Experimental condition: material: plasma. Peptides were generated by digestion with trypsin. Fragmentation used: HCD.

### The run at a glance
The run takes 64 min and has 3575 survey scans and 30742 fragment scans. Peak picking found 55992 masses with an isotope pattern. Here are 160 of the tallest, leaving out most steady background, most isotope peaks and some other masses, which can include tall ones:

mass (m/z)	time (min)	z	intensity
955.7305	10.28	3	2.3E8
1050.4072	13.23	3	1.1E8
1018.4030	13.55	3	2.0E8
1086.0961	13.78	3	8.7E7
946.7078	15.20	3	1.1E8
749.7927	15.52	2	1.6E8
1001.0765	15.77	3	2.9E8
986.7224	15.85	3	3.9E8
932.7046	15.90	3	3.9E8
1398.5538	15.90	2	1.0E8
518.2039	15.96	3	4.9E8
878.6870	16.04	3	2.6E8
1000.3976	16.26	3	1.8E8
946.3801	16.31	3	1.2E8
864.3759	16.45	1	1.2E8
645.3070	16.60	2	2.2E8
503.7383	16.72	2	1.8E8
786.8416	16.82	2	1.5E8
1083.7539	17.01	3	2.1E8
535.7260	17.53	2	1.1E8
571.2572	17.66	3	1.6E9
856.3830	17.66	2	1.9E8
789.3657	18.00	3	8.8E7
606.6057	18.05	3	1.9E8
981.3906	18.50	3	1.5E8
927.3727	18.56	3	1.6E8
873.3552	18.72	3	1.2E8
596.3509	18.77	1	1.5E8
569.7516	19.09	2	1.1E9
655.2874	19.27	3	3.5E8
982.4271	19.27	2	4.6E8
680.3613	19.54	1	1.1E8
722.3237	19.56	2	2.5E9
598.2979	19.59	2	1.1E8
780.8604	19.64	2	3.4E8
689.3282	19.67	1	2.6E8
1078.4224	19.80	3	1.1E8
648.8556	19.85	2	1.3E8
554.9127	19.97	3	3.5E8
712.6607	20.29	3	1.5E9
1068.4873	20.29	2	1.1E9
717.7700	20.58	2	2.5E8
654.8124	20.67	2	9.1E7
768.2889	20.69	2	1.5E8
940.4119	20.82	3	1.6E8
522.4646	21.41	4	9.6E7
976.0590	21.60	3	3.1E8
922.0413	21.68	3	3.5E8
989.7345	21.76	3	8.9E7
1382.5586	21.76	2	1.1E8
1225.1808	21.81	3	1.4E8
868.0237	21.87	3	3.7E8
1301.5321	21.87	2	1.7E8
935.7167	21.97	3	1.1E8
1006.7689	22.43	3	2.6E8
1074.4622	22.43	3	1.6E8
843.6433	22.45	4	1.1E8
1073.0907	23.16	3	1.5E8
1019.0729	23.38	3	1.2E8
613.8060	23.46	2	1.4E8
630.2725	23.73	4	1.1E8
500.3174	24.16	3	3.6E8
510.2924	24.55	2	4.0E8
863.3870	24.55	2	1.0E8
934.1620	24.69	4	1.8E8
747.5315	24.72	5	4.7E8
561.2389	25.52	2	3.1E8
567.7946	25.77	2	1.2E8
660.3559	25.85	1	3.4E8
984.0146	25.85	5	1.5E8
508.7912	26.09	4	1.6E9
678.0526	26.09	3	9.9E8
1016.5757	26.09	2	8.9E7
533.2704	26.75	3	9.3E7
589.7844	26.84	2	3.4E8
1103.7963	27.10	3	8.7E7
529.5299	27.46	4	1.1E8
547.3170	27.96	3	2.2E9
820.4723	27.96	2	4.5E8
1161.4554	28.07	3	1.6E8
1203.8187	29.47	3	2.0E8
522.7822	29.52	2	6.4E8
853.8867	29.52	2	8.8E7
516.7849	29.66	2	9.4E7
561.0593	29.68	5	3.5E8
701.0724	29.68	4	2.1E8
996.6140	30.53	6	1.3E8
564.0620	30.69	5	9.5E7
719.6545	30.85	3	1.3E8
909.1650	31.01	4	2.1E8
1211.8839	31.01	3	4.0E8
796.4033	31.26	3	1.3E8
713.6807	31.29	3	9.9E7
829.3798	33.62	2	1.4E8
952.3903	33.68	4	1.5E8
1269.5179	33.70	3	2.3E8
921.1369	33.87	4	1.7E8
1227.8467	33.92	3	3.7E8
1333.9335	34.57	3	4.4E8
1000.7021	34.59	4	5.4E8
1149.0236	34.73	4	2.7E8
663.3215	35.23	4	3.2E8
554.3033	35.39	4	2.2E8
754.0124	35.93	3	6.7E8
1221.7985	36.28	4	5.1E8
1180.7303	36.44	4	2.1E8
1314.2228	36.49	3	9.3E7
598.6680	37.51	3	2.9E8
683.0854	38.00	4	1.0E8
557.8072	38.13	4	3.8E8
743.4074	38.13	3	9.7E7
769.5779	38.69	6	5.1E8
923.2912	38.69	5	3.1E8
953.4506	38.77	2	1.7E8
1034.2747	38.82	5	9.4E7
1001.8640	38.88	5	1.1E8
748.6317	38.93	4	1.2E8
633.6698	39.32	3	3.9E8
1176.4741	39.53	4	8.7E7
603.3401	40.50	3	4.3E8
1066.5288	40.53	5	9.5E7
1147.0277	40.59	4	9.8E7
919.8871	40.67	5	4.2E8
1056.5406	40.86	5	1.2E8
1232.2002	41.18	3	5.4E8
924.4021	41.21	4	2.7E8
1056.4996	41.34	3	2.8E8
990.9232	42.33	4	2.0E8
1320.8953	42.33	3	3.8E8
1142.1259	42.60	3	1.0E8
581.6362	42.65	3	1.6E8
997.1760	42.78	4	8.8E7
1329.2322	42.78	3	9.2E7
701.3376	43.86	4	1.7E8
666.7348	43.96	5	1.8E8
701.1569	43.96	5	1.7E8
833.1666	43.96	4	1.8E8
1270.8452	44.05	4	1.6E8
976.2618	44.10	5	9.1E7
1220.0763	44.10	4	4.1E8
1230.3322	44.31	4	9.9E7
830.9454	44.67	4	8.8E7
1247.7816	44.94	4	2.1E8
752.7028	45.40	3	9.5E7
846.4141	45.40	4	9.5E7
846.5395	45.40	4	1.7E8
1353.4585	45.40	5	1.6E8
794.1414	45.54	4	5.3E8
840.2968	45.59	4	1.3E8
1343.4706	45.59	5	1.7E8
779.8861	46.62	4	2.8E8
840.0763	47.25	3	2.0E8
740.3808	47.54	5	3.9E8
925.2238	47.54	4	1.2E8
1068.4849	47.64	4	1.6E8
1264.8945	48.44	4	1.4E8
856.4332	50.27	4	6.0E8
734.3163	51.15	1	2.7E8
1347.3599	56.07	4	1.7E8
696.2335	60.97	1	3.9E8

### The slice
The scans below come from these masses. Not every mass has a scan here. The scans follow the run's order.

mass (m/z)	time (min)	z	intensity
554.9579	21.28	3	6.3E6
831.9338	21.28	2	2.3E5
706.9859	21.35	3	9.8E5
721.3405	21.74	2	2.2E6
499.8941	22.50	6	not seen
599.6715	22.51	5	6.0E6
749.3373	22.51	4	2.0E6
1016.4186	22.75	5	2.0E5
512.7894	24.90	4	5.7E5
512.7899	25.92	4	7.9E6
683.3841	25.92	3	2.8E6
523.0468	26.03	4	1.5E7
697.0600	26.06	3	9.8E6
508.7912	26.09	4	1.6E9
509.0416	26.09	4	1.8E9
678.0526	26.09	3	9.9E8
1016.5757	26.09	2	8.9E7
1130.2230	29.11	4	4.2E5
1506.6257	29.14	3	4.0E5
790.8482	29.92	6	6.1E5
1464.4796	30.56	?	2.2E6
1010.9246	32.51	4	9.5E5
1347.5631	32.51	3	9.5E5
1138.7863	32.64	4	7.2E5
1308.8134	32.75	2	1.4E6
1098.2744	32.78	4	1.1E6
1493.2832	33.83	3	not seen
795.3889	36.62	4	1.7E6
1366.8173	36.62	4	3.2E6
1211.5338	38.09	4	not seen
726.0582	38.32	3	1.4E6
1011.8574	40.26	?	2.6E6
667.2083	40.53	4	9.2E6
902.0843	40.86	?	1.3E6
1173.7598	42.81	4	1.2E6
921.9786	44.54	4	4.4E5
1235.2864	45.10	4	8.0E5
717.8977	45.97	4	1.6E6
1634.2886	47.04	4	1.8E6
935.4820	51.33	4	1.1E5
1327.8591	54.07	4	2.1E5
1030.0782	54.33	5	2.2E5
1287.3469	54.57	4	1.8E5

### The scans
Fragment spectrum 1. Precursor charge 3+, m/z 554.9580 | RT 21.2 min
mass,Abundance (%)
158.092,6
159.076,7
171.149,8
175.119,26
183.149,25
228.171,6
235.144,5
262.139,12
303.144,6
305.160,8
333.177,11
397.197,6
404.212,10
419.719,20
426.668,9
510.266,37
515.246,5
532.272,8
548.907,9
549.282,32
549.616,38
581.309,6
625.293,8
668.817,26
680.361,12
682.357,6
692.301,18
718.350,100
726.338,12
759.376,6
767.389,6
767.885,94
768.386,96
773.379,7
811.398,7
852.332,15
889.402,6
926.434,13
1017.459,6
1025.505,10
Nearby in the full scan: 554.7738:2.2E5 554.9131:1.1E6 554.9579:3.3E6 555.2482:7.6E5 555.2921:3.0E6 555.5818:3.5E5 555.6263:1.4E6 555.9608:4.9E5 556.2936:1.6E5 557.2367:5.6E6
Call: KVVYRQYTDSTFR
Probability correct: 99%
Alternative assignments: -
Peak assignments: y11 2+ at 718.350 | y12 2+ isotope at 768.386 | y12 2+ at 767.885 | precursor-NH3 3+ isotope at 549.616 | y4 at 510.266 | precursor-NH3 3+ at 549.282 | y10 2+ at 668.817 | y1 at 175.119 | y6 at 726.338 | y5 at 625.293 | y2-NH3 at 305.160 | y7 at 889.402 | b2 at 228.171 | y8 at 1017.459 | y1-NH3 at 158.092 | y12-NH3 2+ at 759.376
Further peaks fit a co-eluting peptide: YKAAFTEC[Carbamidomethyl]C[Carbamidomethyl]QAADK, charge 3, m/z 554.91; its peaks: y2 at 262.139 | y3 at 333.177 | y4 at 404.212 | y5 at 532.272 | b5 at 581.309 | b6 at 682.357 | y6 at 692.301 | b7 at 811.398 | y7 at 852.332

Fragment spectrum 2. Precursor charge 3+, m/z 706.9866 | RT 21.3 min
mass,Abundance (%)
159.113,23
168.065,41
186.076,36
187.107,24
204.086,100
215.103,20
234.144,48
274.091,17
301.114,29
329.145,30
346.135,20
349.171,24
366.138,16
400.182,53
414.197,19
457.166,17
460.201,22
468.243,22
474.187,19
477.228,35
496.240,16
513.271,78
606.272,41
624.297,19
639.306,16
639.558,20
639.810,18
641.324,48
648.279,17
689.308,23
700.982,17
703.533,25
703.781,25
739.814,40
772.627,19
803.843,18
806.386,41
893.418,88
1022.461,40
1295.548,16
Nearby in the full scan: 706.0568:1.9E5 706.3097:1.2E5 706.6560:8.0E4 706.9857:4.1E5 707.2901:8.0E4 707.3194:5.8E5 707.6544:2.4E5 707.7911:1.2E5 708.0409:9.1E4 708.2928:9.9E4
Call: VDNALQSGN[Ammonia-loss]SQESVTEQDSK
Probability correct: 35%
Alternative assignments: VDNALQSGNSQ[Ammonia-loss]ESVTEQDSK 25%; VDNALQ[Ammonia-loss]SGNSQESVTEQDSK 10%
Same sequence; the site is what is uncertain.
Peak assignments (top candidate): y8 at 893.418 | b5 at 513.271 | b4 at 400.182 | b6 at 641.324 | y2 at 234.144 | y5 at 606.272 | y7 at 806.386 | y9 at 1022.461 | y14 2+ at 739.814 | y4 at 477.228 | b3 at 329.145 | internal-DNA at 301.114 | y3 at 349.171 | a2 at 187.107 | y6-H2O at 689.308 | y4-NH3 at 460.201 | b2 at 215.103 | b6-NH3 at 624.297 | internal-DNAL at 414.197 | y15 2+ at 803.843 | precursor-H2O 3+ at 700.982 | b13-H2O at 1295.548 | b5-NH3 at 496.240

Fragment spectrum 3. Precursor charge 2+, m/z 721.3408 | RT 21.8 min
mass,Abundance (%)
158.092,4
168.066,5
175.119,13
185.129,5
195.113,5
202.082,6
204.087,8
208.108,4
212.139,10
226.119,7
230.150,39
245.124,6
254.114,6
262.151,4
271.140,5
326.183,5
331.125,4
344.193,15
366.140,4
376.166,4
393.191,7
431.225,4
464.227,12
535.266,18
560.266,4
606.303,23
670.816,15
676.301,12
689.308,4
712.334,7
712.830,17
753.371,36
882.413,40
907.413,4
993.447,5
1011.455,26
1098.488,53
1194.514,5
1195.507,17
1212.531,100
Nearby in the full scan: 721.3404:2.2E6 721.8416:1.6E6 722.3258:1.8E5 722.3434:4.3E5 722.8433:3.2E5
Call: TKNSEEFAAAMSR
Probability correct: 99%
Alternative assignments: -
Peak assignments: y11 at 1212.531 | y10 at 1098.488 | y8 at 882.413 | b2 at 230.150 | y7 at 753.371 | y9 at 1011.455 | y6 at 606.303 | y5 at 535.266 | precursor-NH3 2+ at 712.830 | y11-NH3 at 1195.507 | b3 at 344.193 | y12 2+ at 670.816 | y1 at 175.119 | y4 at 464.227 | b2-H2O at 212.139 | precursor-H2O 2+ at 712.334 | y3 at 393.191 | internal-NS at 202.082 | y2-NH3 at 245.124 | y9-H2O at 993.447 | b3-H2O at 326.183 | y11-H2O at 1194.514 | b4 at 431.225 | b6 at 689.308 | y1-NH3 at 158.092 | b8 at 907.413 | internal-NSE at 331.125 | y3-NH3 at 376.166 | b5 at 560.266 | y2 at 262.151

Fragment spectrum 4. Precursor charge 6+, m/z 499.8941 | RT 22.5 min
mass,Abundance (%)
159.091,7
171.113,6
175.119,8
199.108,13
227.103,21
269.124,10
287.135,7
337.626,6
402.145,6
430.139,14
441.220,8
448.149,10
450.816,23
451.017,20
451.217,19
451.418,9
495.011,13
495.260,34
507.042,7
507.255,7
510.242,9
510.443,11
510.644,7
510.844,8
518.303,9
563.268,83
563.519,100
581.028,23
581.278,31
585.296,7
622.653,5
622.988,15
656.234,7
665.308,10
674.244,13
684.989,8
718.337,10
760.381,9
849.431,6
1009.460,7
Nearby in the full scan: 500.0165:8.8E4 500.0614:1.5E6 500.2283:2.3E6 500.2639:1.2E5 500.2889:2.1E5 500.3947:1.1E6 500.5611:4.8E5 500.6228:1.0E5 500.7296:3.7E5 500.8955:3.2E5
Call: EGTC[Carbamidomethyl]PEAPTDEC[Carbamidomethyl]KPVKWC[Carbamidomethyl]ALSHHER
Probability correct: 90%
Alternative assignments: -
Peak assignments: b4-H2O at 430.139 | b6 at 674.244 | y5 at 665.308 | b4 at 448.149 | y17 3+ at 718.337 | y12 2+ at 760.381 | y3 at 441.220 | y1 at 175.119 | b6-H2O at 656.234 | y2-NH3 at 287.135 | immonium W at 159.091 | y12 3+ at 507.255 | y8 at 1009.460 | y7 at 849.431

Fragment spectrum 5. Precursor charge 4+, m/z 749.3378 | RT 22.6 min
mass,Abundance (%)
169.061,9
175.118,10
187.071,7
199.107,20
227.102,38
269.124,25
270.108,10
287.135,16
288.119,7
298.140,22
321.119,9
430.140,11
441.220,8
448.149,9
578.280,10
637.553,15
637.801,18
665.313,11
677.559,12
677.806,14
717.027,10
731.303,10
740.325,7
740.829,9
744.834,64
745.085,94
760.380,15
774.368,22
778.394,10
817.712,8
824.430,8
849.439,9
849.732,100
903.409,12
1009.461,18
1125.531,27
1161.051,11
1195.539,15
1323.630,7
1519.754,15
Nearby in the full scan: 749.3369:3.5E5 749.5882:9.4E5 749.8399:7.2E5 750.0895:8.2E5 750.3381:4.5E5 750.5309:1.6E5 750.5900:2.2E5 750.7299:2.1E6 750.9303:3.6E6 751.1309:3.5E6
Same neutral mass as scan 4, in a different charge state and at about the same time. The peaks in common include that scan's b4, y1, y3, y5, y7, y8 and y12 2+.
Call: EGTC[Carbamidomethyl]PEAPTDEC[Carbamidomethyl]KPVKWC[Carbamidomethyl]ALSHHER
Probability correct: 99%
Alternative assignments: -
Peak assignments: y21 3+ at 849.732 | precursor-NH3 4+ at 745.085 | precursor-H2O 4+ at 744.834 | internal-PE at 227.102 | y18 2+ at 1125.531 | y19 3+ at 774.368 | internal-PEA at 298.140 | internal-PT at 199.107 | y8 at 1009.461 | y2-NH3 at 287.135 | y9 at 1195.539 | y12 at 1519.754 | y12 2+ at 760.380 | y22 4+ isotope at 677.806 | y22 4+ at 677.559 | y19 2+ at 1161.051 | y5 at 665.313 | b4-H2O at 430.140 | b3-H2O at 270.108 | internal-PTDEC[Carbamidomethyl]K at 731.303 | y6 at 778.394 | y1 at 175.118 | y4 at 578.280 | y7 at 849.439 | b2-H2O at 169.061 | b4 at 448.149 | y3 at 441.220 | y13 2+ at 824.430 | b2 at 187.071 | y10 at 1323.630 | b3 at 288.119

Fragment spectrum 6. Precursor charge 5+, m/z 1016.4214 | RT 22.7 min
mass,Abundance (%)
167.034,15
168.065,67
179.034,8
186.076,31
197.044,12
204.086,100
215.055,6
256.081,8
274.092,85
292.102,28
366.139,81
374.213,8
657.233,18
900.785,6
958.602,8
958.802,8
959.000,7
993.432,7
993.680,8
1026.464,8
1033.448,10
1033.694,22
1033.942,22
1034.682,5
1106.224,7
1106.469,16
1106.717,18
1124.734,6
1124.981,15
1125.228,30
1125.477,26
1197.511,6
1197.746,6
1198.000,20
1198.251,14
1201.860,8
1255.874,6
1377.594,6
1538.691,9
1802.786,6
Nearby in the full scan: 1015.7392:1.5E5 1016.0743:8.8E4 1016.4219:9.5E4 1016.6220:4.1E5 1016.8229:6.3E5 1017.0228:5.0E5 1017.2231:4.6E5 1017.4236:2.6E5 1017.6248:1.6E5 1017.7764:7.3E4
Call: no confident match

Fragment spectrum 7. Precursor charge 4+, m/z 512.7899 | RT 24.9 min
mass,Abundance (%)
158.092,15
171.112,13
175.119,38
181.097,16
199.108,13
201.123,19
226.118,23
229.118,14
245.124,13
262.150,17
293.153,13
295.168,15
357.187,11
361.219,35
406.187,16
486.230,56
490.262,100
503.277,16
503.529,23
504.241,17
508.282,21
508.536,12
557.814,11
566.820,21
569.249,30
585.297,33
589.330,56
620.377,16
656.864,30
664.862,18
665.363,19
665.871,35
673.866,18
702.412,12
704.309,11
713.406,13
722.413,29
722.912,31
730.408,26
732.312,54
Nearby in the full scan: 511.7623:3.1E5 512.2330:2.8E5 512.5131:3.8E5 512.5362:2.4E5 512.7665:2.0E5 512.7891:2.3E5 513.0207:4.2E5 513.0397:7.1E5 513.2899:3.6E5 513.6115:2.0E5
Call: YTKKVPQVSTP[Oxidation]TLVEVSR
Probability correct: 30%
Alternative assignments: YTKKVP[Oxidation]QVSTPTLVEVSR 5%
Same sequence; the site is what is uncertain.
Peak assignments (top candidate): y4 at 490.262 | y5 at 589.330 | y1 at 175.119 | y3 at 361.219 | b13 2+ at 730.408 | internal-PQ at 226.118 | b10 2+ at 566.820 | precursor-H2O 4+ at 508.282 | internal-VE-CO at 201.123 | b12-H2O 2+ isotope at 665.363 | b12-H2O 2+ at 664.862 | b12 2+ at 673.866 | y2 at 262.150 | b5 at 620.377 | y5 2+ at 295.168 | y1-NH3 at 158.092 | internal-VE at 229.118 | y2-NH3 at 245.124 | precursor-NH3 4+ at 508.536 | y6 at 702.412 | b10-H2O 2+ at 557.814

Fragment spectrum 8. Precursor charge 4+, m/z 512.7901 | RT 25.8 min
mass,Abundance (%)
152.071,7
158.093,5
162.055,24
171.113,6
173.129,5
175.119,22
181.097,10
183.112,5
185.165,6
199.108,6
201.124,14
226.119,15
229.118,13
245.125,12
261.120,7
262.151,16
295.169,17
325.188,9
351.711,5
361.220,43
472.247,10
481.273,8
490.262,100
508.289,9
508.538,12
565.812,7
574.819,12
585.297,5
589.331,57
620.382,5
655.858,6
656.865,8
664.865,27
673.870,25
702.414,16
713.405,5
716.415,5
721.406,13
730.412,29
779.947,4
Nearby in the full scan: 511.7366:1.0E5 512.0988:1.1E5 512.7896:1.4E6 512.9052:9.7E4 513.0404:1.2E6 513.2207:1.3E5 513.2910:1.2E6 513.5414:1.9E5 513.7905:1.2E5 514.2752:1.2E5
Call: YTKKVP[Oxidation]QVSTPTLVEVSR
Probability correct: 30%
Alternative assignments: YTKKVPQVSTP[Oxidation]TLVEVSR 5%
Same sequence; the site is what is uncertain.
Peak assignments (top candidate): y4 at 490.262 | y5 at 589.331 | y3 at 361.220 | b13 2+ at 730.412 | b12-H2O 2+ at 664.865 | b12 2+ at 673.870 | y1 at 175.119 | y5 2+ at 295.169 | y2 at 262.151 | y6 at 702.414 | internal-VE-CO at 201.124 | internal-VE at 229.118 | b13-H2O 2+ at 721.406 | precursor-NH3 4+ at 508.538 | b10 2+ at 574.819 | y2-NH3 at 245.125 | internal-TP-H2O at 181.097 | y4-H2O at 472.247 | precursor-H2O 4+ at 508.289 | b10-H2O 2+ at 565.812 | internal-TP-CO at 171.113 | internal-TP at 199.108 | b5 at 620.382 | y1-NH3 at 158.093 | y6 2+ at 351.711 | b14 2+ at 779.947

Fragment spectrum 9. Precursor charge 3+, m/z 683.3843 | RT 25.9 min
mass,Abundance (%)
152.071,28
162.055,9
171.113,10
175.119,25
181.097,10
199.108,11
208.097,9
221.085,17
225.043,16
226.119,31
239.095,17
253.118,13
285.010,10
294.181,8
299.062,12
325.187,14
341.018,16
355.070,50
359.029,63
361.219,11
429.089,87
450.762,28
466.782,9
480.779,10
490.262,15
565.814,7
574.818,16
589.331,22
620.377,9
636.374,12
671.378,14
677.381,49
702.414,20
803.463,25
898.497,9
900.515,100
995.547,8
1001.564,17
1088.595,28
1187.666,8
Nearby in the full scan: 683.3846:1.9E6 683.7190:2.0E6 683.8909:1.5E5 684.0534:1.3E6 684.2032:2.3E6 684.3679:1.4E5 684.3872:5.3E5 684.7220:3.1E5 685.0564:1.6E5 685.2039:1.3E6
Call: YTKKVP[Oxidation]QVSTPTLVEVSR
Probability correct: 70%
Alternative assignments: -
Peak assignments: y8 at 900.515 | precursor-H2O 3+ at 677.381 | y10 at 1088.595 | y8 2+ at 450.762 | y1 at 175.119 | y7 at 803.463 | y5 at 589.331 | y6 at 702.414 | y9 at 1001.564 | b10 2+ at 574.818 | y4 at 490.262 | internal-TP at 199.108 | y3 at 361.219 | b8 2+ at 480.779 | internal-TP-CO at 171.113 | internal-TP-H2O at 181.097 | b5 at 620.377 | y11 at 1187.666 | b10-H2O 2+ at 565.814

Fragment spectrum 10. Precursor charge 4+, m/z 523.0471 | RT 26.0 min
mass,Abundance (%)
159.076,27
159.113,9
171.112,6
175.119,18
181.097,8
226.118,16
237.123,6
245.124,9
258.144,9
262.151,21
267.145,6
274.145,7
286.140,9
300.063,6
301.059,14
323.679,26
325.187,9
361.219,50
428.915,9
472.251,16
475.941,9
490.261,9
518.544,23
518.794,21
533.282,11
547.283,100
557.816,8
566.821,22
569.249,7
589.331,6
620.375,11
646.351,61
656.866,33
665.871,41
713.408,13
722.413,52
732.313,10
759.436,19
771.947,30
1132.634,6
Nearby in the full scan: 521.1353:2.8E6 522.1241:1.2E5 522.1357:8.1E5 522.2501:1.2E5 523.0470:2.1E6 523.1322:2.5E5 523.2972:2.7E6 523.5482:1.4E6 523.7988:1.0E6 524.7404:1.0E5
Call: YTKKVPQVSTPTLVE[Carbamidomethyl]VSR
Probability correct: 40%
Alternative assignments: -
Peak assignments: y4 at 547.283 | y5 at 646.351 | b13 2+ at 722.413 | y3 at 361.219 | b12 2+ at 665.871 | b12-H2O 2+ at 656.866 | b14 2+ at 771.947 | y5 2+ at 323.679 | precursor-H2O 4+ at 518.544 | b10 2+ at 566.821 | y2 at 262.151 | precursor-NH3 4+ at 518.794 | y6 at 759.436 | y1 at 175.119 | internal-PQ at 226.118 | b13-H2O 2+ at 713.408 | b5 at 620.375 | y2-NH3 at 245.124 | internal-VE[Carbamidomethyl] at 286.140 | internal-VE[Carbamidomethyl]-CO at 258.144 | internal-VPQ at 325.187 | b10-H2O 2+ at 557.816 | y4 2+ at 274.145 | a2 at 237.123 | b10 at 1132.634

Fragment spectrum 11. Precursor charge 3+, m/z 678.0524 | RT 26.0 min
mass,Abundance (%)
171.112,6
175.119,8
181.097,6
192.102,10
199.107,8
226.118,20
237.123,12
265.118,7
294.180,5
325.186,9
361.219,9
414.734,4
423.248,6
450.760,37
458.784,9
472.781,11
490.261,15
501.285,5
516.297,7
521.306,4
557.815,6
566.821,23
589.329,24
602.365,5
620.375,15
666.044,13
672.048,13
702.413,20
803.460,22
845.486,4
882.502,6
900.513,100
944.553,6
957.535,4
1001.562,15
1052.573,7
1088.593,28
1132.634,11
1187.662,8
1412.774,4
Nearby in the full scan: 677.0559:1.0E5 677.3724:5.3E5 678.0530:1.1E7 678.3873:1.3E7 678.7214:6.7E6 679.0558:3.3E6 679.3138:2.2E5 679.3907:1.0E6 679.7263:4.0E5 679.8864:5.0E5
Call: YTKKVPQVSTPTLVEVSR
Probability correct: 99%
Alternative assignments: -
Peak assignments: y8 at 900.513 | y8 2+ at 450.760 | y10 at 1088.593 | y5 at 589.329 | b10 2+ at 566.821 | y7 at 803.460 | y6 at 702.413 | internal-PQ at 226.118 | b5 at 620.375 | y9 at 1001.562 | y4 at 490.261 | precursor-H2O 3+ at 672.048 | a2 at 237.123 | b8 2+ at 472.781 | b10 at 1132.634 | y3 at 361.219 | internal-VPQ at 325.186 | internal-TP at 199.107 | y11 at 1187.662 | y1 at 175.119 | b9 2+ at 516.297 | b2 at 265.118 | b10-H2O 2+ at 557.815 | internal-TP-CO at 171.112 | b8 at 944.553 | internal-TP-H2O at 181.097 | y8-H2O at 882.502 | b7 2+ at 423.248 | y9 2+ at 501.285 | b5-H2O at 602.365 | b7-NH3 2+ at 414.734 | b7 at 845.486 | b4 at 521.306 | y13 at 1412.774

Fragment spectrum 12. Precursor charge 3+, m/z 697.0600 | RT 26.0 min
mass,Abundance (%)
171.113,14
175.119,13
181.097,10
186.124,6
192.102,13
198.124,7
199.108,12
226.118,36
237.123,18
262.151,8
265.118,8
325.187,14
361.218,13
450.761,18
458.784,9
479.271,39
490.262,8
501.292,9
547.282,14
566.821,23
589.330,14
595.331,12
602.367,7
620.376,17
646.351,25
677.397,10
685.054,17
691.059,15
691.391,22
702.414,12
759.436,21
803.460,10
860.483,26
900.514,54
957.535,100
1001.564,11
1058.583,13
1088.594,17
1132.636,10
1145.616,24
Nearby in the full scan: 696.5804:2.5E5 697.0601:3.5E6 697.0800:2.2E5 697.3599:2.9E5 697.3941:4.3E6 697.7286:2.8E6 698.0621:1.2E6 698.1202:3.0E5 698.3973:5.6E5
Relative to scan 11, this peptide measures about 57.02 Da heavier. The peaks in common include that scan's b2, b5, b10, b10 2+, y1 and y3. Shifted by that mass: that scan's y4 to 547.282, y5 to 646.351, y6 to 759.436, y7 to 860.483, y8 to 957.535.
Call: YTKKVPQVSTPTLVE[Carbamidomethyl]VSR
Probability correct: 65%
Alternative assignments: -
Peak assignments: y8 at 957.535 | y8 2+ at 479.271 | internal-PQ at 226.118 | y7 at 860.483 | y5 at 646.351 | y10 at 1145.616 | b10 2+ at 566.821 | precursor-H2O 3+ isotope at 691.391 | y6 at 759.436 | a2 at 237.123 | b5 at 620.376 | precursor-H2O 3+ at 691.059 | y4 at 547.282 | internal-TP-CO at 171.113 | internal-VPQ at 325.187 | y1 at 175.119 | y3 at 361.218 | y9 at 1058.583 | internal-TP at 199.108 | internal-TP-H2O at 181.097 | b10 at 1132.636 | b2 at 265.118 | y2 at 262.151 | internal-PQ-CO at 198.124 | b5-H2O at 602.367

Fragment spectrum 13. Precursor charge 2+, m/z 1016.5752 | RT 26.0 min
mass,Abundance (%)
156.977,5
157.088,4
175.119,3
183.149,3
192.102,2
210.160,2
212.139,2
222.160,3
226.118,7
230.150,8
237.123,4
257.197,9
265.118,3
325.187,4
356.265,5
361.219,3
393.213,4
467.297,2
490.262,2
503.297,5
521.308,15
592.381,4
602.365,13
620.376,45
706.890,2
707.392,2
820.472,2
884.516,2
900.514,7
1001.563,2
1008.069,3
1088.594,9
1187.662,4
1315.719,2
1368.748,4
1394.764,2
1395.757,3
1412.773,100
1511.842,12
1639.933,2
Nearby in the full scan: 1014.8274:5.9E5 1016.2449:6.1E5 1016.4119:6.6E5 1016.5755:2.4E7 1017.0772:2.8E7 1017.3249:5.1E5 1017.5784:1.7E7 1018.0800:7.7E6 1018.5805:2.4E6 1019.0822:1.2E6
Same neutral mass as scan 11, in a different charge state and at about the same time. Recurring here: that scan's y1, y3, y4, y8, y9, y10, y11 and y13.
Call: YTKKVPQVSTPTLVEVSR
Probability correct: 99%
Alternative assignments: -
Peak assignments: y13 at 1412.773 | b5 at 620.376 | b4 at 521.308 | b5-H2O at 602.365 | y14 at 1511.842 | y10 at 1088.594 | internal-KK at 257.197 | internal-TK at 230.150 | internal-PQ at 226.118 | y8 at 900.514 | internal-KKV at 356.265 | b4-H2O at 503.297 | y11 at 1187.662 | b3 at 393.213 | internal-VPQ at 325.187 | a5 at 592.381 | a2 at 237.123 | y3 at 361.219 | y13-NH3 at 1395.757 | y1 at 175.119 | precursor-NH3 2+ at 1008.069 | b2 at 265.118 | y12 at 1315.719 | y9 at 1001.563 | y15 2+ at 820.472 | y13-H2O at 1394.764 | y15 at 1639.933 | y13 2+ isotope at 707.392 | y13 2+ at 706.890 | y16 2+ at 884.516 | y4 at 490.262 | internal-TK-H2O at 212.139

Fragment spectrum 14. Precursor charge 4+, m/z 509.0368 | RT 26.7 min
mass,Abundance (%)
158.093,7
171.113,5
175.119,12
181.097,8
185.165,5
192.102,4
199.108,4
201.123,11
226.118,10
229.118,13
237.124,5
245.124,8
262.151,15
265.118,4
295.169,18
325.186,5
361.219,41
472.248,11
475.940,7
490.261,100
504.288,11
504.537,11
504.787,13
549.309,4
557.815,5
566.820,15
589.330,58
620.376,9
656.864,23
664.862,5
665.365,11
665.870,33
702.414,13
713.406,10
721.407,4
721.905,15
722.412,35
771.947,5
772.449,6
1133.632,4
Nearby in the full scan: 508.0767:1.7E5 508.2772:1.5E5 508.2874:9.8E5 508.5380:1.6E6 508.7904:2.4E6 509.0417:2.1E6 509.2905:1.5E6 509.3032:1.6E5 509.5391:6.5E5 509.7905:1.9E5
Call: YTKKVPQVSTPTLVEVSR as its M+1 isotope
Probability correct: 85%
Alternative assignments: -
Peak assignments: y4 at 490.261 | y5 at 589.330 | y3 at 361.219 | b13 2+ at 722.412 | b12 2+ at 665.870 | b12-H2O 2+ at 656.864 | y5 2+ at 295.169 | b10 2+ at 566.820 | y2 at 262.151 | precursor-NH3 4+ isotope at 504.787 | internal-VE at 229.118 | y6 at 702.414 | y1 at 175.119 | precursor-NH3 4+ at 504.537 | precursor-H2O 4+ at 504.288 | y4-H2O at 472.248 | internal-VE-CO at 201.123 | b13-H2O 2+ at 713.406 | internal-PQ at 226.118 | b5 at 620.376 | internal-TP-H2O at 181.097 | y2-NH3 at 245.124 | y1-NH3 at 158.093 | b14 2+ isotope at 772.449 | b10-H2O 2+ at 557.815 | internal-VPQ at 325.186 | a2 at 237.124 | b14 2+ at 771.947 | internal-TP-CO at 171.113 | b2 at 265.118 | internal-TP at 199.108

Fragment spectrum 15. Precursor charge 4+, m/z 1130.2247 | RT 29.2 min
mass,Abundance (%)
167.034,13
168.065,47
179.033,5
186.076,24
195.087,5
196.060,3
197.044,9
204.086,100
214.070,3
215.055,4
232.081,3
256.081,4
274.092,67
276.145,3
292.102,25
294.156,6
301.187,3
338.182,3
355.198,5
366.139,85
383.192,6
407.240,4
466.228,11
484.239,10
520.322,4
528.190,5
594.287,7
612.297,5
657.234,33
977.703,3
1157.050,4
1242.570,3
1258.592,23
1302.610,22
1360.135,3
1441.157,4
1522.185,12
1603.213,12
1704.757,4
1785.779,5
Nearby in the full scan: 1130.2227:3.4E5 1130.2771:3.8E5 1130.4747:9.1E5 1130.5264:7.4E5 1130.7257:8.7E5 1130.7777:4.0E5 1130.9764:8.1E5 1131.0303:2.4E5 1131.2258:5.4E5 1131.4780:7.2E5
Call: HGVIISSTVDTYEN[Glycan:HexNAc4Hex5NeuAc2]GSSVEYR
Probability correct: 90%
Alternative assignments: -
Peak assignments: HexNAc at 204.086 | HexHexNAc at 366.139 | NeuAc-H2O at 274.092 | HexNAc-2H2O at 168.065 | HexHexNAcNeuAc at 657.234 | NeuAc at 292.102 | HexNAc-H2O at 186.076 | Y1 2+ at 1258.592 | Y4 2+ at 1522.185 | Y5 2+ at 1603.213 | b3 at 294.156 | Hex2HexNAc at 528.190 | b2 at 195.087 | Y3 2+ at 1441.157 | b5 at 520.322 | b4 at 407.240 | Y0 2+ at 1157.050 | Y2 2+ at 1360.135 | b3-H2O at 276.145 | y2 at 338.182

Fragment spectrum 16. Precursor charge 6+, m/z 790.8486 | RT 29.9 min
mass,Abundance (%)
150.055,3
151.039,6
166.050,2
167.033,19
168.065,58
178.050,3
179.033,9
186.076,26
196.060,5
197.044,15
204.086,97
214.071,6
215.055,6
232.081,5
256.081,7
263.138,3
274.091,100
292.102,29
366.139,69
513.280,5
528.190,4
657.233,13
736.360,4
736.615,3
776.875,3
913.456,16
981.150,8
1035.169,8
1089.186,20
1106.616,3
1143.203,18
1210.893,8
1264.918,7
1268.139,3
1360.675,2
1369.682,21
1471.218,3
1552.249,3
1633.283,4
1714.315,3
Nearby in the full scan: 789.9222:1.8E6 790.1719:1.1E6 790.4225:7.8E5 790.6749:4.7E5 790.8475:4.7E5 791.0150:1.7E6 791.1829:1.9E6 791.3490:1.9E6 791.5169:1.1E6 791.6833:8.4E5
Call: no reliable match

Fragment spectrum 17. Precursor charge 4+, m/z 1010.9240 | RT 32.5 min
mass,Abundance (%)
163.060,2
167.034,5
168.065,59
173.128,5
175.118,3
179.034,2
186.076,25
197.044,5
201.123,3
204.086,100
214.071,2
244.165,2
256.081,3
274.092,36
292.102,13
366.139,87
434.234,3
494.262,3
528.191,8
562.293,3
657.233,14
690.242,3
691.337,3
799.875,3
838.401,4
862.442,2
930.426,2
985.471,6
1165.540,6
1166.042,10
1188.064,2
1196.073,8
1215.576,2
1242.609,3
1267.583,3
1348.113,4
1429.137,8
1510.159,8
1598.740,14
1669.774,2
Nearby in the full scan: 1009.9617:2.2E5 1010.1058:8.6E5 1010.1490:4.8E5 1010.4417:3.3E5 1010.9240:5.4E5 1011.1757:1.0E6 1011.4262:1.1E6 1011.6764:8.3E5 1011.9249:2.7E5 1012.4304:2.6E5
Call: EN[Glycan:HexNAc4Hex5NeuAc1]LTAPGSDSAVFFEQGTTR
Probability correct: 90%
Alternative assignments: -
Peak assignments: HexNAc at 204.086 | HexHexNAc at 366.139 | HexNAc-2H2O at 168.065 | NeuAc-H2O at 274.092 | HexNAc-H2O at 186.076 | HexHexNAcNeuAc at 657.233 | y15 at 1598.740 | NeuAc at 292.102 | Y1 2+ isotope at 1166.042 | Hex2HexNAc at 528.191 | Y4 2+ at 1429.137 | Y5 2+ at 1510.159 | Y1 2+ at 1165.540 | y8 at 985.471 | y7 at 838.401 | Y3 2+ at 1348.113 | y6 at 691.337 | y15 2+ at 799.875 | y5 at 562.293 | y11 at 1242.609 | y1 at 175.118 | y4 at 434.234 | y16 at 1669.774

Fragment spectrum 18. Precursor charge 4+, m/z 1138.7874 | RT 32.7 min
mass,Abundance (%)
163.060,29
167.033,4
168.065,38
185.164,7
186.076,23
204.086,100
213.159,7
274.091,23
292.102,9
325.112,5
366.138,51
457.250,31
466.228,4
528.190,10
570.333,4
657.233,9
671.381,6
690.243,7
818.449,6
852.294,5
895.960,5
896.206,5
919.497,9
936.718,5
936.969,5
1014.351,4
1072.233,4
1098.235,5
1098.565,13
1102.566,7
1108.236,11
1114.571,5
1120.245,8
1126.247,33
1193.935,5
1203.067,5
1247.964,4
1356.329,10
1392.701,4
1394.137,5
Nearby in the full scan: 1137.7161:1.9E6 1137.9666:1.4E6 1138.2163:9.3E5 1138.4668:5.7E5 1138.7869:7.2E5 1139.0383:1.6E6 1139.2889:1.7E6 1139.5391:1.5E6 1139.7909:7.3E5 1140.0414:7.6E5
Call: LVLSSEKTVLTPATNHMGNVTFTIPANR, glycosylated (about 1541 Da of glycan, composition uncertain)
Probability correct: 90%
Alternative assignments: -
Peak assignments: HexNAc at 204.086 | HexHexNAc at 366.138 | HexNAc-2H2O at 168.065 | y4 at 457.250 | HexNAc-H2O at 186.076 | Hex2HexNAc at 528.190 | y8 at 919.497 | b2 at 213.159 | a2 at 185.164 | y6 at 671.381 | y7 at 818.449 | Y3 3+ at 1193.935 | y5 at 570.333 | Y1 3+ at 1072.233 | Y4 3+ at 1247.964

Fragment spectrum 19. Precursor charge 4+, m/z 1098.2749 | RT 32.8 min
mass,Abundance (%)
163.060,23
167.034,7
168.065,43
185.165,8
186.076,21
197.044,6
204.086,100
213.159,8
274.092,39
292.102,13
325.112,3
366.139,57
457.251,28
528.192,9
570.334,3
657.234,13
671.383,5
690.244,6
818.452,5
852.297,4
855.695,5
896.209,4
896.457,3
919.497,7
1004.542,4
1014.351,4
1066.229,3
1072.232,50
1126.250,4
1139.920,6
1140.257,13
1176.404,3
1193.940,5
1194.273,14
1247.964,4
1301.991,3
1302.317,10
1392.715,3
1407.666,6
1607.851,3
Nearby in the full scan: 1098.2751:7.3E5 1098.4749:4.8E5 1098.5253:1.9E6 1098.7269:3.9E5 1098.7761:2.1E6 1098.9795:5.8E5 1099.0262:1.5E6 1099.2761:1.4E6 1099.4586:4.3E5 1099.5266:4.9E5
Call: LVLSSEKTVLTPATNHM[Oxidation]GNVTFTIPANR carrying about 1362 Da of N-glycan of unsettled composition
Probability correct: 90%
Alternative assignments: -
Peak assignments: HexNAc at 204.086 | HexHexNAc at 366.139 | HexNAc-2H2O at 168.065 | y4 at 457.251 | HexNAc-H2O at 186.076 | Y2+Fuc 3+ isotope at 1194.273 | Hex2HexNAc at 528.192 | a2 at 185.165 | b2 at 213.159 | y8 at 919.497 | y6 at 671.383 | y7 at 818.452 | Y2+Fuc 3+ at 1193.940 | Y1+Fuc 3+ at 1126.250 | y5 at 570.334

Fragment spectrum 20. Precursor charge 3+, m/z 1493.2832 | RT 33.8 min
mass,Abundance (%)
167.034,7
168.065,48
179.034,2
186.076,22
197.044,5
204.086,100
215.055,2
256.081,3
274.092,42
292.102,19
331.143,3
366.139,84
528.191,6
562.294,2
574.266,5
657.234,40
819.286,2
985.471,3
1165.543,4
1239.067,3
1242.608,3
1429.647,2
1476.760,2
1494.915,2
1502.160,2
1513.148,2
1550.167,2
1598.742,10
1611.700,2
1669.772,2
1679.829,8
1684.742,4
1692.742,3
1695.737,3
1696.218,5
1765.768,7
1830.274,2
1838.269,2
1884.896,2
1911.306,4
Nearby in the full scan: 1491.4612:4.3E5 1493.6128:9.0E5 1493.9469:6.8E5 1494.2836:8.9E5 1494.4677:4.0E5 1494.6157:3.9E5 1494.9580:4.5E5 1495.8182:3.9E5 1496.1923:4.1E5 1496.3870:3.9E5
Call: none found

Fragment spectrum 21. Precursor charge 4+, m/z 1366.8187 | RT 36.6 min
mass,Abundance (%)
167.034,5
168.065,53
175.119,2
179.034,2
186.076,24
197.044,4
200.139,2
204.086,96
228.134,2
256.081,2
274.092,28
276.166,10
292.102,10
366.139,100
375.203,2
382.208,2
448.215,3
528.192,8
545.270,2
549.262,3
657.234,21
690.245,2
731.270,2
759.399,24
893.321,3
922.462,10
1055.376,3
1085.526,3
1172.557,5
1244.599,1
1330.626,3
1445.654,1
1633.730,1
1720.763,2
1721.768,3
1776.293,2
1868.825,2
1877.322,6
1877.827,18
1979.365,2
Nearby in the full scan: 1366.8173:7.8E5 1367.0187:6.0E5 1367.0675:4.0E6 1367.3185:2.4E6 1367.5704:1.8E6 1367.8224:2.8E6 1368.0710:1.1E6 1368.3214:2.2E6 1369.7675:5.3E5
Call: unidentified

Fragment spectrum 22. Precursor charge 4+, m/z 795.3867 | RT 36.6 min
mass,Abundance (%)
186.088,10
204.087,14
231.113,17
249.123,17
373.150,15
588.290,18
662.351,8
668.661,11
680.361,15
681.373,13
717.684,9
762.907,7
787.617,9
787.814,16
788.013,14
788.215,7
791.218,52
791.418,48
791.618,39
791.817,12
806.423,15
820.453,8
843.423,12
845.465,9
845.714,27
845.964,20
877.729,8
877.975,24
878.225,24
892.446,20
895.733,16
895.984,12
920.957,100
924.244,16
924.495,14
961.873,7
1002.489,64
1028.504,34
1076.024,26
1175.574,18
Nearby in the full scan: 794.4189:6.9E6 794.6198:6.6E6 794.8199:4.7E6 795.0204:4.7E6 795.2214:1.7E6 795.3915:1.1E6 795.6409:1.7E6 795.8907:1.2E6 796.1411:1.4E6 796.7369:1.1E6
Call: VPVDPATYGQFYGGDSYIILYNYRHGGR
Probability correct: 90%
Alternative assignments: -
Peak assignments: y16 2+ at 920.957 | y17 2+ at 1002.489 | b10 at 1028.504 | y18 2+ at 1076.024 | y15 2+ at 892.446 | b11 at 1175.574 | y13 2+ at 806.423 | b7 at 680.361 | y11 2+ at 681.373 | b8 at 843.423 | y17 3+ at 668.661 | internal-GQ at 186.088 | y18 3+ at 717.684 | b7-H2O at 662.351 | y12 2+ at 762.907

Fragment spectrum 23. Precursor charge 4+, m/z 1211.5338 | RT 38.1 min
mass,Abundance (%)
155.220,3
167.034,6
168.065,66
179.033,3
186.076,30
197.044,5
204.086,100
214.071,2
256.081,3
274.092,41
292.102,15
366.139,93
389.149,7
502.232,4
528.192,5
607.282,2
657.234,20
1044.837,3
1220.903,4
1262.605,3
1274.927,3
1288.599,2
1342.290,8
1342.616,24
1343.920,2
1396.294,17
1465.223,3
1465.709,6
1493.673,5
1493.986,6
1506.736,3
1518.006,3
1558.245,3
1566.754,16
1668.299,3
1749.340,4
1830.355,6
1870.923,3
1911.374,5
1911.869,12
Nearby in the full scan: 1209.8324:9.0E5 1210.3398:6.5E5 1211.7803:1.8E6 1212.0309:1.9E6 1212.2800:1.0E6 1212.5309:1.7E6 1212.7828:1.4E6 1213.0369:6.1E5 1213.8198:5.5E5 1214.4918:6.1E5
Call: no reliable match

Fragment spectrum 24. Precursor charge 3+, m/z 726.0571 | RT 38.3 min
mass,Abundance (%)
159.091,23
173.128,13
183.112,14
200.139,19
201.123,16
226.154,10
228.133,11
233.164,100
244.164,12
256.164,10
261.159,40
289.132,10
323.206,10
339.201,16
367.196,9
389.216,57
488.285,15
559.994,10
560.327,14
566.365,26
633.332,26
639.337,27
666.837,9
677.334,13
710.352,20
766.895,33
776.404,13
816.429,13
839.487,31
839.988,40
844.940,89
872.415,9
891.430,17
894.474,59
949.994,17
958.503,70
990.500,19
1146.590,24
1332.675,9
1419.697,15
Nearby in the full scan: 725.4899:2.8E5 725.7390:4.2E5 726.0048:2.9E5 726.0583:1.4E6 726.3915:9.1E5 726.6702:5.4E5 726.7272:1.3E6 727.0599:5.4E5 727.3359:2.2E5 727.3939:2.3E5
Call: FIQVGVISWGVVDVC[Carbamidomethyl]KNQK
Probability correct: 99%
Alternative assignments: -
Peak assignments: a2 at 233.164 | y15 2+ at 844.940 | y17 2+ at 958.503 | b16 2+ at 894.474 | b3 at 389.216 | b2 at 261.159 | y13 2+ at 766.895 | y17 3+ at 639.337 | y10 at 1146.590 | immonium W at 159.091 | y12 2+ at 710.352 | y8 at 990.500 | internal-QV-CO at 200.139 | y17-NH3 2+ at 949.994 | y7 at 891.430 | internal-IS at 201.123 | y12 at 1419.697 | b4 at 488.285 | internal-IS-H2O at 183.112 | y6 at 776.404 | y5 at 677.334 | y14 2+ at 816.429 | internal-IS-CO at 173.128 | internal-QV at 228.133 | internal-VGV at 256.164 | internal-C[Carbamidomethyl]K at 289.132 | y11 at 1332.675 | y11 2+ at 666.837

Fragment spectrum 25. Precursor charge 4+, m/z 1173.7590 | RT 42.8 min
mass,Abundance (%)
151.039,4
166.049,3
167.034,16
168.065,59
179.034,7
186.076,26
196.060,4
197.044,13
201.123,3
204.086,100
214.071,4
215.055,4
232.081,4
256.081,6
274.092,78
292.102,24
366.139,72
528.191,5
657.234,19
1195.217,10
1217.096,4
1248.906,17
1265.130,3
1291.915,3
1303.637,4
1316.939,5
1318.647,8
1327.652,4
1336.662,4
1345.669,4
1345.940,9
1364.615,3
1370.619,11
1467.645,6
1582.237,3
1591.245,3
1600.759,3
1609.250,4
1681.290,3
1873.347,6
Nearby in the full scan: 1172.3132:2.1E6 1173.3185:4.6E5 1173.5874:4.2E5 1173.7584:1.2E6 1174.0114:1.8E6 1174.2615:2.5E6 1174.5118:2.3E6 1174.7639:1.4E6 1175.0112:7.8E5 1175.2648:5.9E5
Call: not identified

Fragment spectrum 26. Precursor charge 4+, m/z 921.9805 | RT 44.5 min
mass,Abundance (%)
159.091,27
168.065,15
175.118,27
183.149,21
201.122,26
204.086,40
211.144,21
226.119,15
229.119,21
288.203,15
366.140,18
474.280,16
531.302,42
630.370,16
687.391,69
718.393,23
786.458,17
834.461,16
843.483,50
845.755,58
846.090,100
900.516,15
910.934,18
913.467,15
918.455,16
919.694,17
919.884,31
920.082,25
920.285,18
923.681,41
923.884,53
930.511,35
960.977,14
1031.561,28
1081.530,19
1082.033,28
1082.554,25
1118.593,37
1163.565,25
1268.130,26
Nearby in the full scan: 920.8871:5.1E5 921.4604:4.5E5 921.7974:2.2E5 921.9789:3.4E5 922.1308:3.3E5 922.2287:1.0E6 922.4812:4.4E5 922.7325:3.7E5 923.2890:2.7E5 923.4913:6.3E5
Call: ESGPTLVKPTQTLTLTC[Carbamidomethyl]TFSGFSLSTSGVGVGWIR
Probability correct: 90%
Alternative assignments: -
Peak assignments: y6 at 687.391 | y8 at 843.483 | y4 at 531.302 | y11 at 1118.593 | y9 at 930.511 | y10 at 1031.561 | y1 at 175.118 | immonium W at 159.091 | b14-H2O 2+ at 718.393 | y7 at 786.458 | y5 at 630.370 | b16 2+ at 834.461 | y3 at 474.280 | y2 at 288.203

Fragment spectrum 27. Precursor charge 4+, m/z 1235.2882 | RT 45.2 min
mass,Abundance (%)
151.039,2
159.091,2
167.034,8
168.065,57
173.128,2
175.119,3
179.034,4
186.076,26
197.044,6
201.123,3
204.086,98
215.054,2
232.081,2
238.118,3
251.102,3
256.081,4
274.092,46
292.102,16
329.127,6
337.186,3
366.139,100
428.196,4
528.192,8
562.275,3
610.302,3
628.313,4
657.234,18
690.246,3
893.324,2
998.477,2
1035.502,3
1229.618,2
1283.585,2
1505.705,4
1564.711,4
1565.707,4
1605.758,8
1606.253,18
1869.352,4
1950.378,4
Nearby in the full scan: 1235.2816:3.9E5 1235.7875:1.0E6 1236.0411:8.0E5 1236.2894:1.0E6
Call: SIPAC[Carbamidomethyl]VPWSPYLFQPNDTC[Carbamidomethyl]IVSGWGR carrying about 1931 Da of N-glycan of unsettled composition
Probability correct: 90%
Alternative assignments: -
Peak assignments: HexHexNAc at 366.139 | HexNAc at 204.086 | HexNAc-2H2O at 168.065 | HexNAc-H2O at 186.076 | Y1 2+ isotope at 1606.253 | Hex2HexNAc at 528.192 | Y1 2+ at 1605.758 | internal-PAC[Carbamidomethyl] at 329.127 | internal-PAC[Carbamidomethyl]V at 428.196 | Y5 2+ at 1950.378 | Y4 2+ at 1869.352 | b6 at 628.313 | y9 at 1035.502 | b6-H2O at 610.302 | y5 at 562.275 | b2 at 201.123 | y1 at 175.119 | a2 at 173.128 | immonium W at 159.091 | b9 at 998.477

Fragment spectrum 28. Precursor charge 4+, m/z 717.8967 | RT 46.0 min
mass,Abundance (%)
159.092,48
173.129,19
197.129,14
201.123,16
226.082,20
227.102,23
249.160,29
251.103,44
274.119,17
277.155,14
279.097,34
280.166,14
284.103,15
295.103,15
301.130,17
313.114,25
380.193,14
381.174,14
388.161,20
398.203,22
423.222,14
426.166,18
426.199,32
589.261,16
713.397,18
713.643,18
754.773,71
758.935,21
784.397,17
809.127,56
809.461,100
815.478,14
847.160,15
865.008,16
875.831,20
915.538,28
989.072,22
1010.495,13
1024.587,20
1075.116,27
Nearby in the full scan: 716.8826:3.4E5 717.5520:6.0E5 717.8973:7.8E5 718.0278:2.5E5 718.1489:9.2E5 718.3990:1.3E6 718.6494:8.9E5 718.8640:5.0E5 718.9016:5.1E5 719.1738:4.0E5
Call: ENSLYLTAFTVIGIRKAFDIC[Carbamidomethyl]PLVK
Probability correct: 90%
Alternative assignments: -
Peak assignments: y21 3+ isotope at 809.461 | y20 3+ at 754.773 | y21 3+ at 809.127 | b4-H2O at 426.199 | internal-LY-CO at 249.160 | y16 2+ at 915.538 | y19 2+ at 1075.116 | b3-H2O at 313.114 | y17 2+ at 989.072 | y13 2+ at 758.935 | y23 3+ at 875.831 | y18 2+ at 1024.587 | b2-H2O at 226.082 | internal-SL-CO at 173.129 | precursor-NH3 4+ at 713.643 | precursor-H2O 4+ at 713.397 | internal-SL at 201.123 | y15 2+ at 865.008 | b5-H2O at 589.261 | y14 2+ at 815.478 | internal-LY at 277.155

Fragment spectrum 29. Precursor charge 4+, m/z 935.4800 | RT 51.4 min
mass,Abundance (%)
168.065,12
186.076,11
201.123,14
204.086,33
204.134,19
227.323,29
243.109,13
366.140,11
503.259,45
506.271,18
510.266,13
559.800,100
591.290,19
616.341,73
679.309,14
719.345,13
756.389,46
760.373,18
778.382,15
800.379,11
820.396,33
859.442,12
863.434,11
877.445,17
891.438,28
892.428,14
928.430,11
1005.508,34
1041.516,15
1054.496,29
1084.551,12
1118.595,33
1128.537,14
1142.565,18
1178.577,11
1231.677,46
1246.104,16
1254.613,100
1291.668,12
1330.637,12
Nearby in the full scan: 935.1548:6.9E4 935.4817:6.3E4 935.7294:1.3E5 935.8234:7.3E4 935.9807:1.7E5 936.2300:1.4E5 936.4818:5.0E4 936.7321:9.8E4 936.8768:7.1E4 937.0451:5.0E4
Call: EQAVHNVVQLLPGVGTFYNLGTALYYATQNC[Carbamidomethyl]LGK
Probability correct: 90%
Alternative assignments: -
Peak assignments: y23 2+ at 1254.613 | b10 2+ at 559.800 | b11 2+ at 616.341 | b11 at 1231.677 | b9 2+ at 503.259 | b9 at 1005.508 | b10 at 1118.595 | y7 at 820.396 | y9 at 1054.496 | y8 at 891.438 | y2 at 204.134 | y5 at 591.290 | b7-H2O at 760.373 | b8 at 877.445 | y23-NH3 2+ at 1246.104 | b7 at 778.382 | b6 at 679.309 | y6 at 719.345 | internal-QN at 243.109 | b8-H2O at 859.442 | y11 at 1330.637

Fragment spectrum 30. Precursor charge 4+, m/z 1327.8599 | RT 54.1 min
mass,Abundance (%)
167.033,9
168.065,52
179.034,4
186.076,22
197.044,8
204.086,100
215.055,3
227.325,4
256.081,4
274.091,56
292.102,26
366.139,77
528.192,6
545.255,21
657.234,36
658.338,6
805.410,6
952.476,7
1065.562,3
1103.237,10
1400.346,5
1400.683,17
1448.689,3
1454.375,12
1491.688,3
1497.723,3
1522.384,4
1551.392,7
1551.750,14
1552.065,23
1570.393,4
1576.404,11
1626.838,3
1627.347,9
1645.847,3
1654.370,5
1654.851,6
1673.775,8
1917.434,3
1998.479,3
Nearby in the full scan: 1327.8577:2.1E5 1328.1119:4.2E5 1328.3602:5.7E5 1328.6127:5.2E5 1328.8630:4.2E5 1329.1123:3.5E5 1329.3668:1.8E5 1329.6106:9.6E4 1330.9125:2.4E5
Call: unknown

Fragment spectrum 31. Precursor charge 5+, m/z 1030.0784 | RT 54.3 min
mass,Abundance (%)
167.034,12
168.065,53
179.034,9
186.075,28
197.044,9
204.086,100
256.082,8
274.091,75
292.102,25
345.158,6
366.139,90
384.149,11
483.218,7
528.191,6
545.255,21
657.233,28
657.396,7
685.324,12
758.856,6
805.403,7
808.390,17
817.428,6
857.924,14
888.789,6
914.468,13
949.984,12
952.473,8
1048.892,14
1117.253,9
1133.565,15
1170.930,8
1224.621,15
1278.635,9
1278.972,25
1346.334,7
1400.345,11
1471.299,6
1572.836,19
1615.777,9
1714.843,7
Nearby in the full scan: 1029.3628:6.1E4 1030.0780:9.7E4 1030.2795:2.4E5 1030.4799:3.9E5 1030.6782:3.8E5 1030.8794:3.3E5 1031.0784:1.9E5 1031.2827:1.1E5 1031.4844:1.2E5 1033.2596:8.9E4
Call: unassigned

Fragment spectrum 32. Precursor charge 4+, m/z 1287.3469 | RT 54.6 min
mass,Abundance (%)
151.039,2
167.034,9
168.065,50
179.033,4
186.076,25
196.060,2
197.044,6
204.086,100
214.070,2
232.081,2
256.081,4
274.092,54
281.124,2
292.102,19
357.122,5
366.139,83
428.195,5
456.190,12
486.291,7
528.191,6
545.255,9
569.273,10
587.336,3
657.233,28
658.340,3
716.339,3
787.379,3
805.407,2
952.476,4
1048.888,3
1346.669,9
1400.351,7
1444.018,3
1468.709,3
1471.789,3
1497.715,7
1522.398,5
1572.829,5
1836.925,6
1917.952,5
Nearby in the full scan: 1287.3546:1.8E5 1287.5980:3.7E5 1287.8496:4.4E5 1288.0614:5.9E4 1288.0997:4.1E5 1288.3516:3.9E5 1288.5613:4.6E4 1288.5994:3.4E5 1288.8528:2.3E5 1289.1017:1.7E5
Call: no confident match

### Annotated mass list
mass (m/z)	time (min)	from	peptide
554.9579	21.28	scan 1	KVVYRQYTDSTFR
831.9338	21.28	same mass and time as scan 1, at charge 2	KVVYRQYTDSTFR
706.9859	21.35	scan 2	VDNALQSGN[Ammonia-loss]SQESVTEQDSK (only a guess)
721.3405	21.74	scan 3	TKNSEEFAAAMSR
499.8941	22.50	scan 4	EGTC[Carbamidomethyl]PEAPTDEC[Carbamidomethyl]KPVKWC[Carbamidomethyl]ALSHHER
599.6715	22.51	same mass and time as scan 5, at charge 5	EGTC[Carbamidomethyl]PEAPTDEC[Carbamidomethyl]KPVKWC[Carbamidomethyl]ALSHHER
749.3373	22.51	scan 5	EGTC[Carbamidomethyl]PEAPTDEC[Carbamidomethyl]KPVKWC[Carbamidomethyl]ALSHHER
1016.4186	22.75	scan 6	unknown
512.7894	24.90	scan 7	YTKKVPQVSTP[Oxidation]TLVEVSR (only a guess)
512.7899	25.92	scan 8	YTKKVP[Oxidation]QVSTPTLVEVSR (only a guess)
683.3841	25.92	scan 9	YTKKVP[Oxidation]QVSTPTLVEVSR (uncertain)
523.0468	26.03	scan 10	YTKKVPQVSTPTLVE[Carbamidomethyl]VSR (only a guess)
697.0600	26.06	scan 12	YTKKVPQVSTPTLVE[Carbamidomethyl]VSR (uncertain)
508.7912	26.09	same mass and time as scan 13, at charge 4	YTKKVPQVSTPTLVEVSR
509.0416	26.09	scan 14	YTKKVPQVSTPTLVEVSR as its M+1 isotope
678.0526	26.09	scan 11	YTKKVPQVSTPTLVEVSR
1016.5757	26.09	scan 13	YTKKVPQVSTPTLVEVSR
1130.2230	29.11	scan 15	HGVIISSTVDTYEN[Glycan:HexNAc4Hex5NeuAc2]GSSVEYR
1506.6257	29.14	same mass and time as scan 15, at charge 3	HGVIISSTVDTYEN[Glycan:HexNAc4Hex5NeuAc2]GSSVEYR
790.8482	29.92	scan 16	unknown
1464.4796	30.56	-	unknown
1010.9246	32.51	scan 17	EN[Glycan:HexNAc4Hex5NeuAc1]LTAPGSDSAVFFEQGTTR
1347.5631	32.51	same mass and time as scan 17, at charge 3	EN[Glycan:HexNAc4Hex5NeuAc1]LTAPGSDSAVFFEQGTTR
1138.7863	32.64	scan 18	LVLSSEKTVLTPATNHMGNVTFTIPANR with an N-glycan of about 1541 Da, composition not settled
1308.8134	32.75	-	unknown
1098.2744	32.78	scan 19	LVLSSEKTVLTPATNHM[Oxidation]GNVTFTIPANR plus an N-glycan near 1362 Da; its composition is open
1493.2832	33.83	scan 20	unknown
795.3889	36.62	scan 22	VPVDPATYGQFYGGDSYIILYNYRHGGR
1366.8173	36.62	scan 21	unknown
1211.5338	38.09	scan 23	unknown
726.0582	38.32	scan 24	FIQVGVISWGVVDVC[Carbamidomethyl]KNQK
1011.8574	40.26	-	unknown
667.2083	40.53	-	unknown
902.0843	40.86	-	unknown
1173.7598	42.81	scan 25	unknown
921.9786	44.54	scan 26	ESGPTLVKPTQTLTLTC[Carbamidomethyl]TFSGFSLSTSGVGVGWIR
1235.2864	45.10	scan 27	SIPAC[Carbamidomethyl]VPWSPYLFQPNDTC[Carbamidomethyl]IVSGWGR plus an N-glycan near 1931 Da; its composition is open
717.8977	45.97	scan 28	ENSLYLTAFTVIGIRKAFDIC[Carbamidomethyl]PLVK
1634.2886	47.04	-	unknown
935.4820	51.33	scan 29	EQAVHNVVQLLPGVGTFYNLGTALYYATQNC[Carbamidomethyl]LGK
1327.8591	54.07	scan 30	unknown
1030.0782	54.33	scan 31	unknown
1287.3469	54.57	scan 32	unknown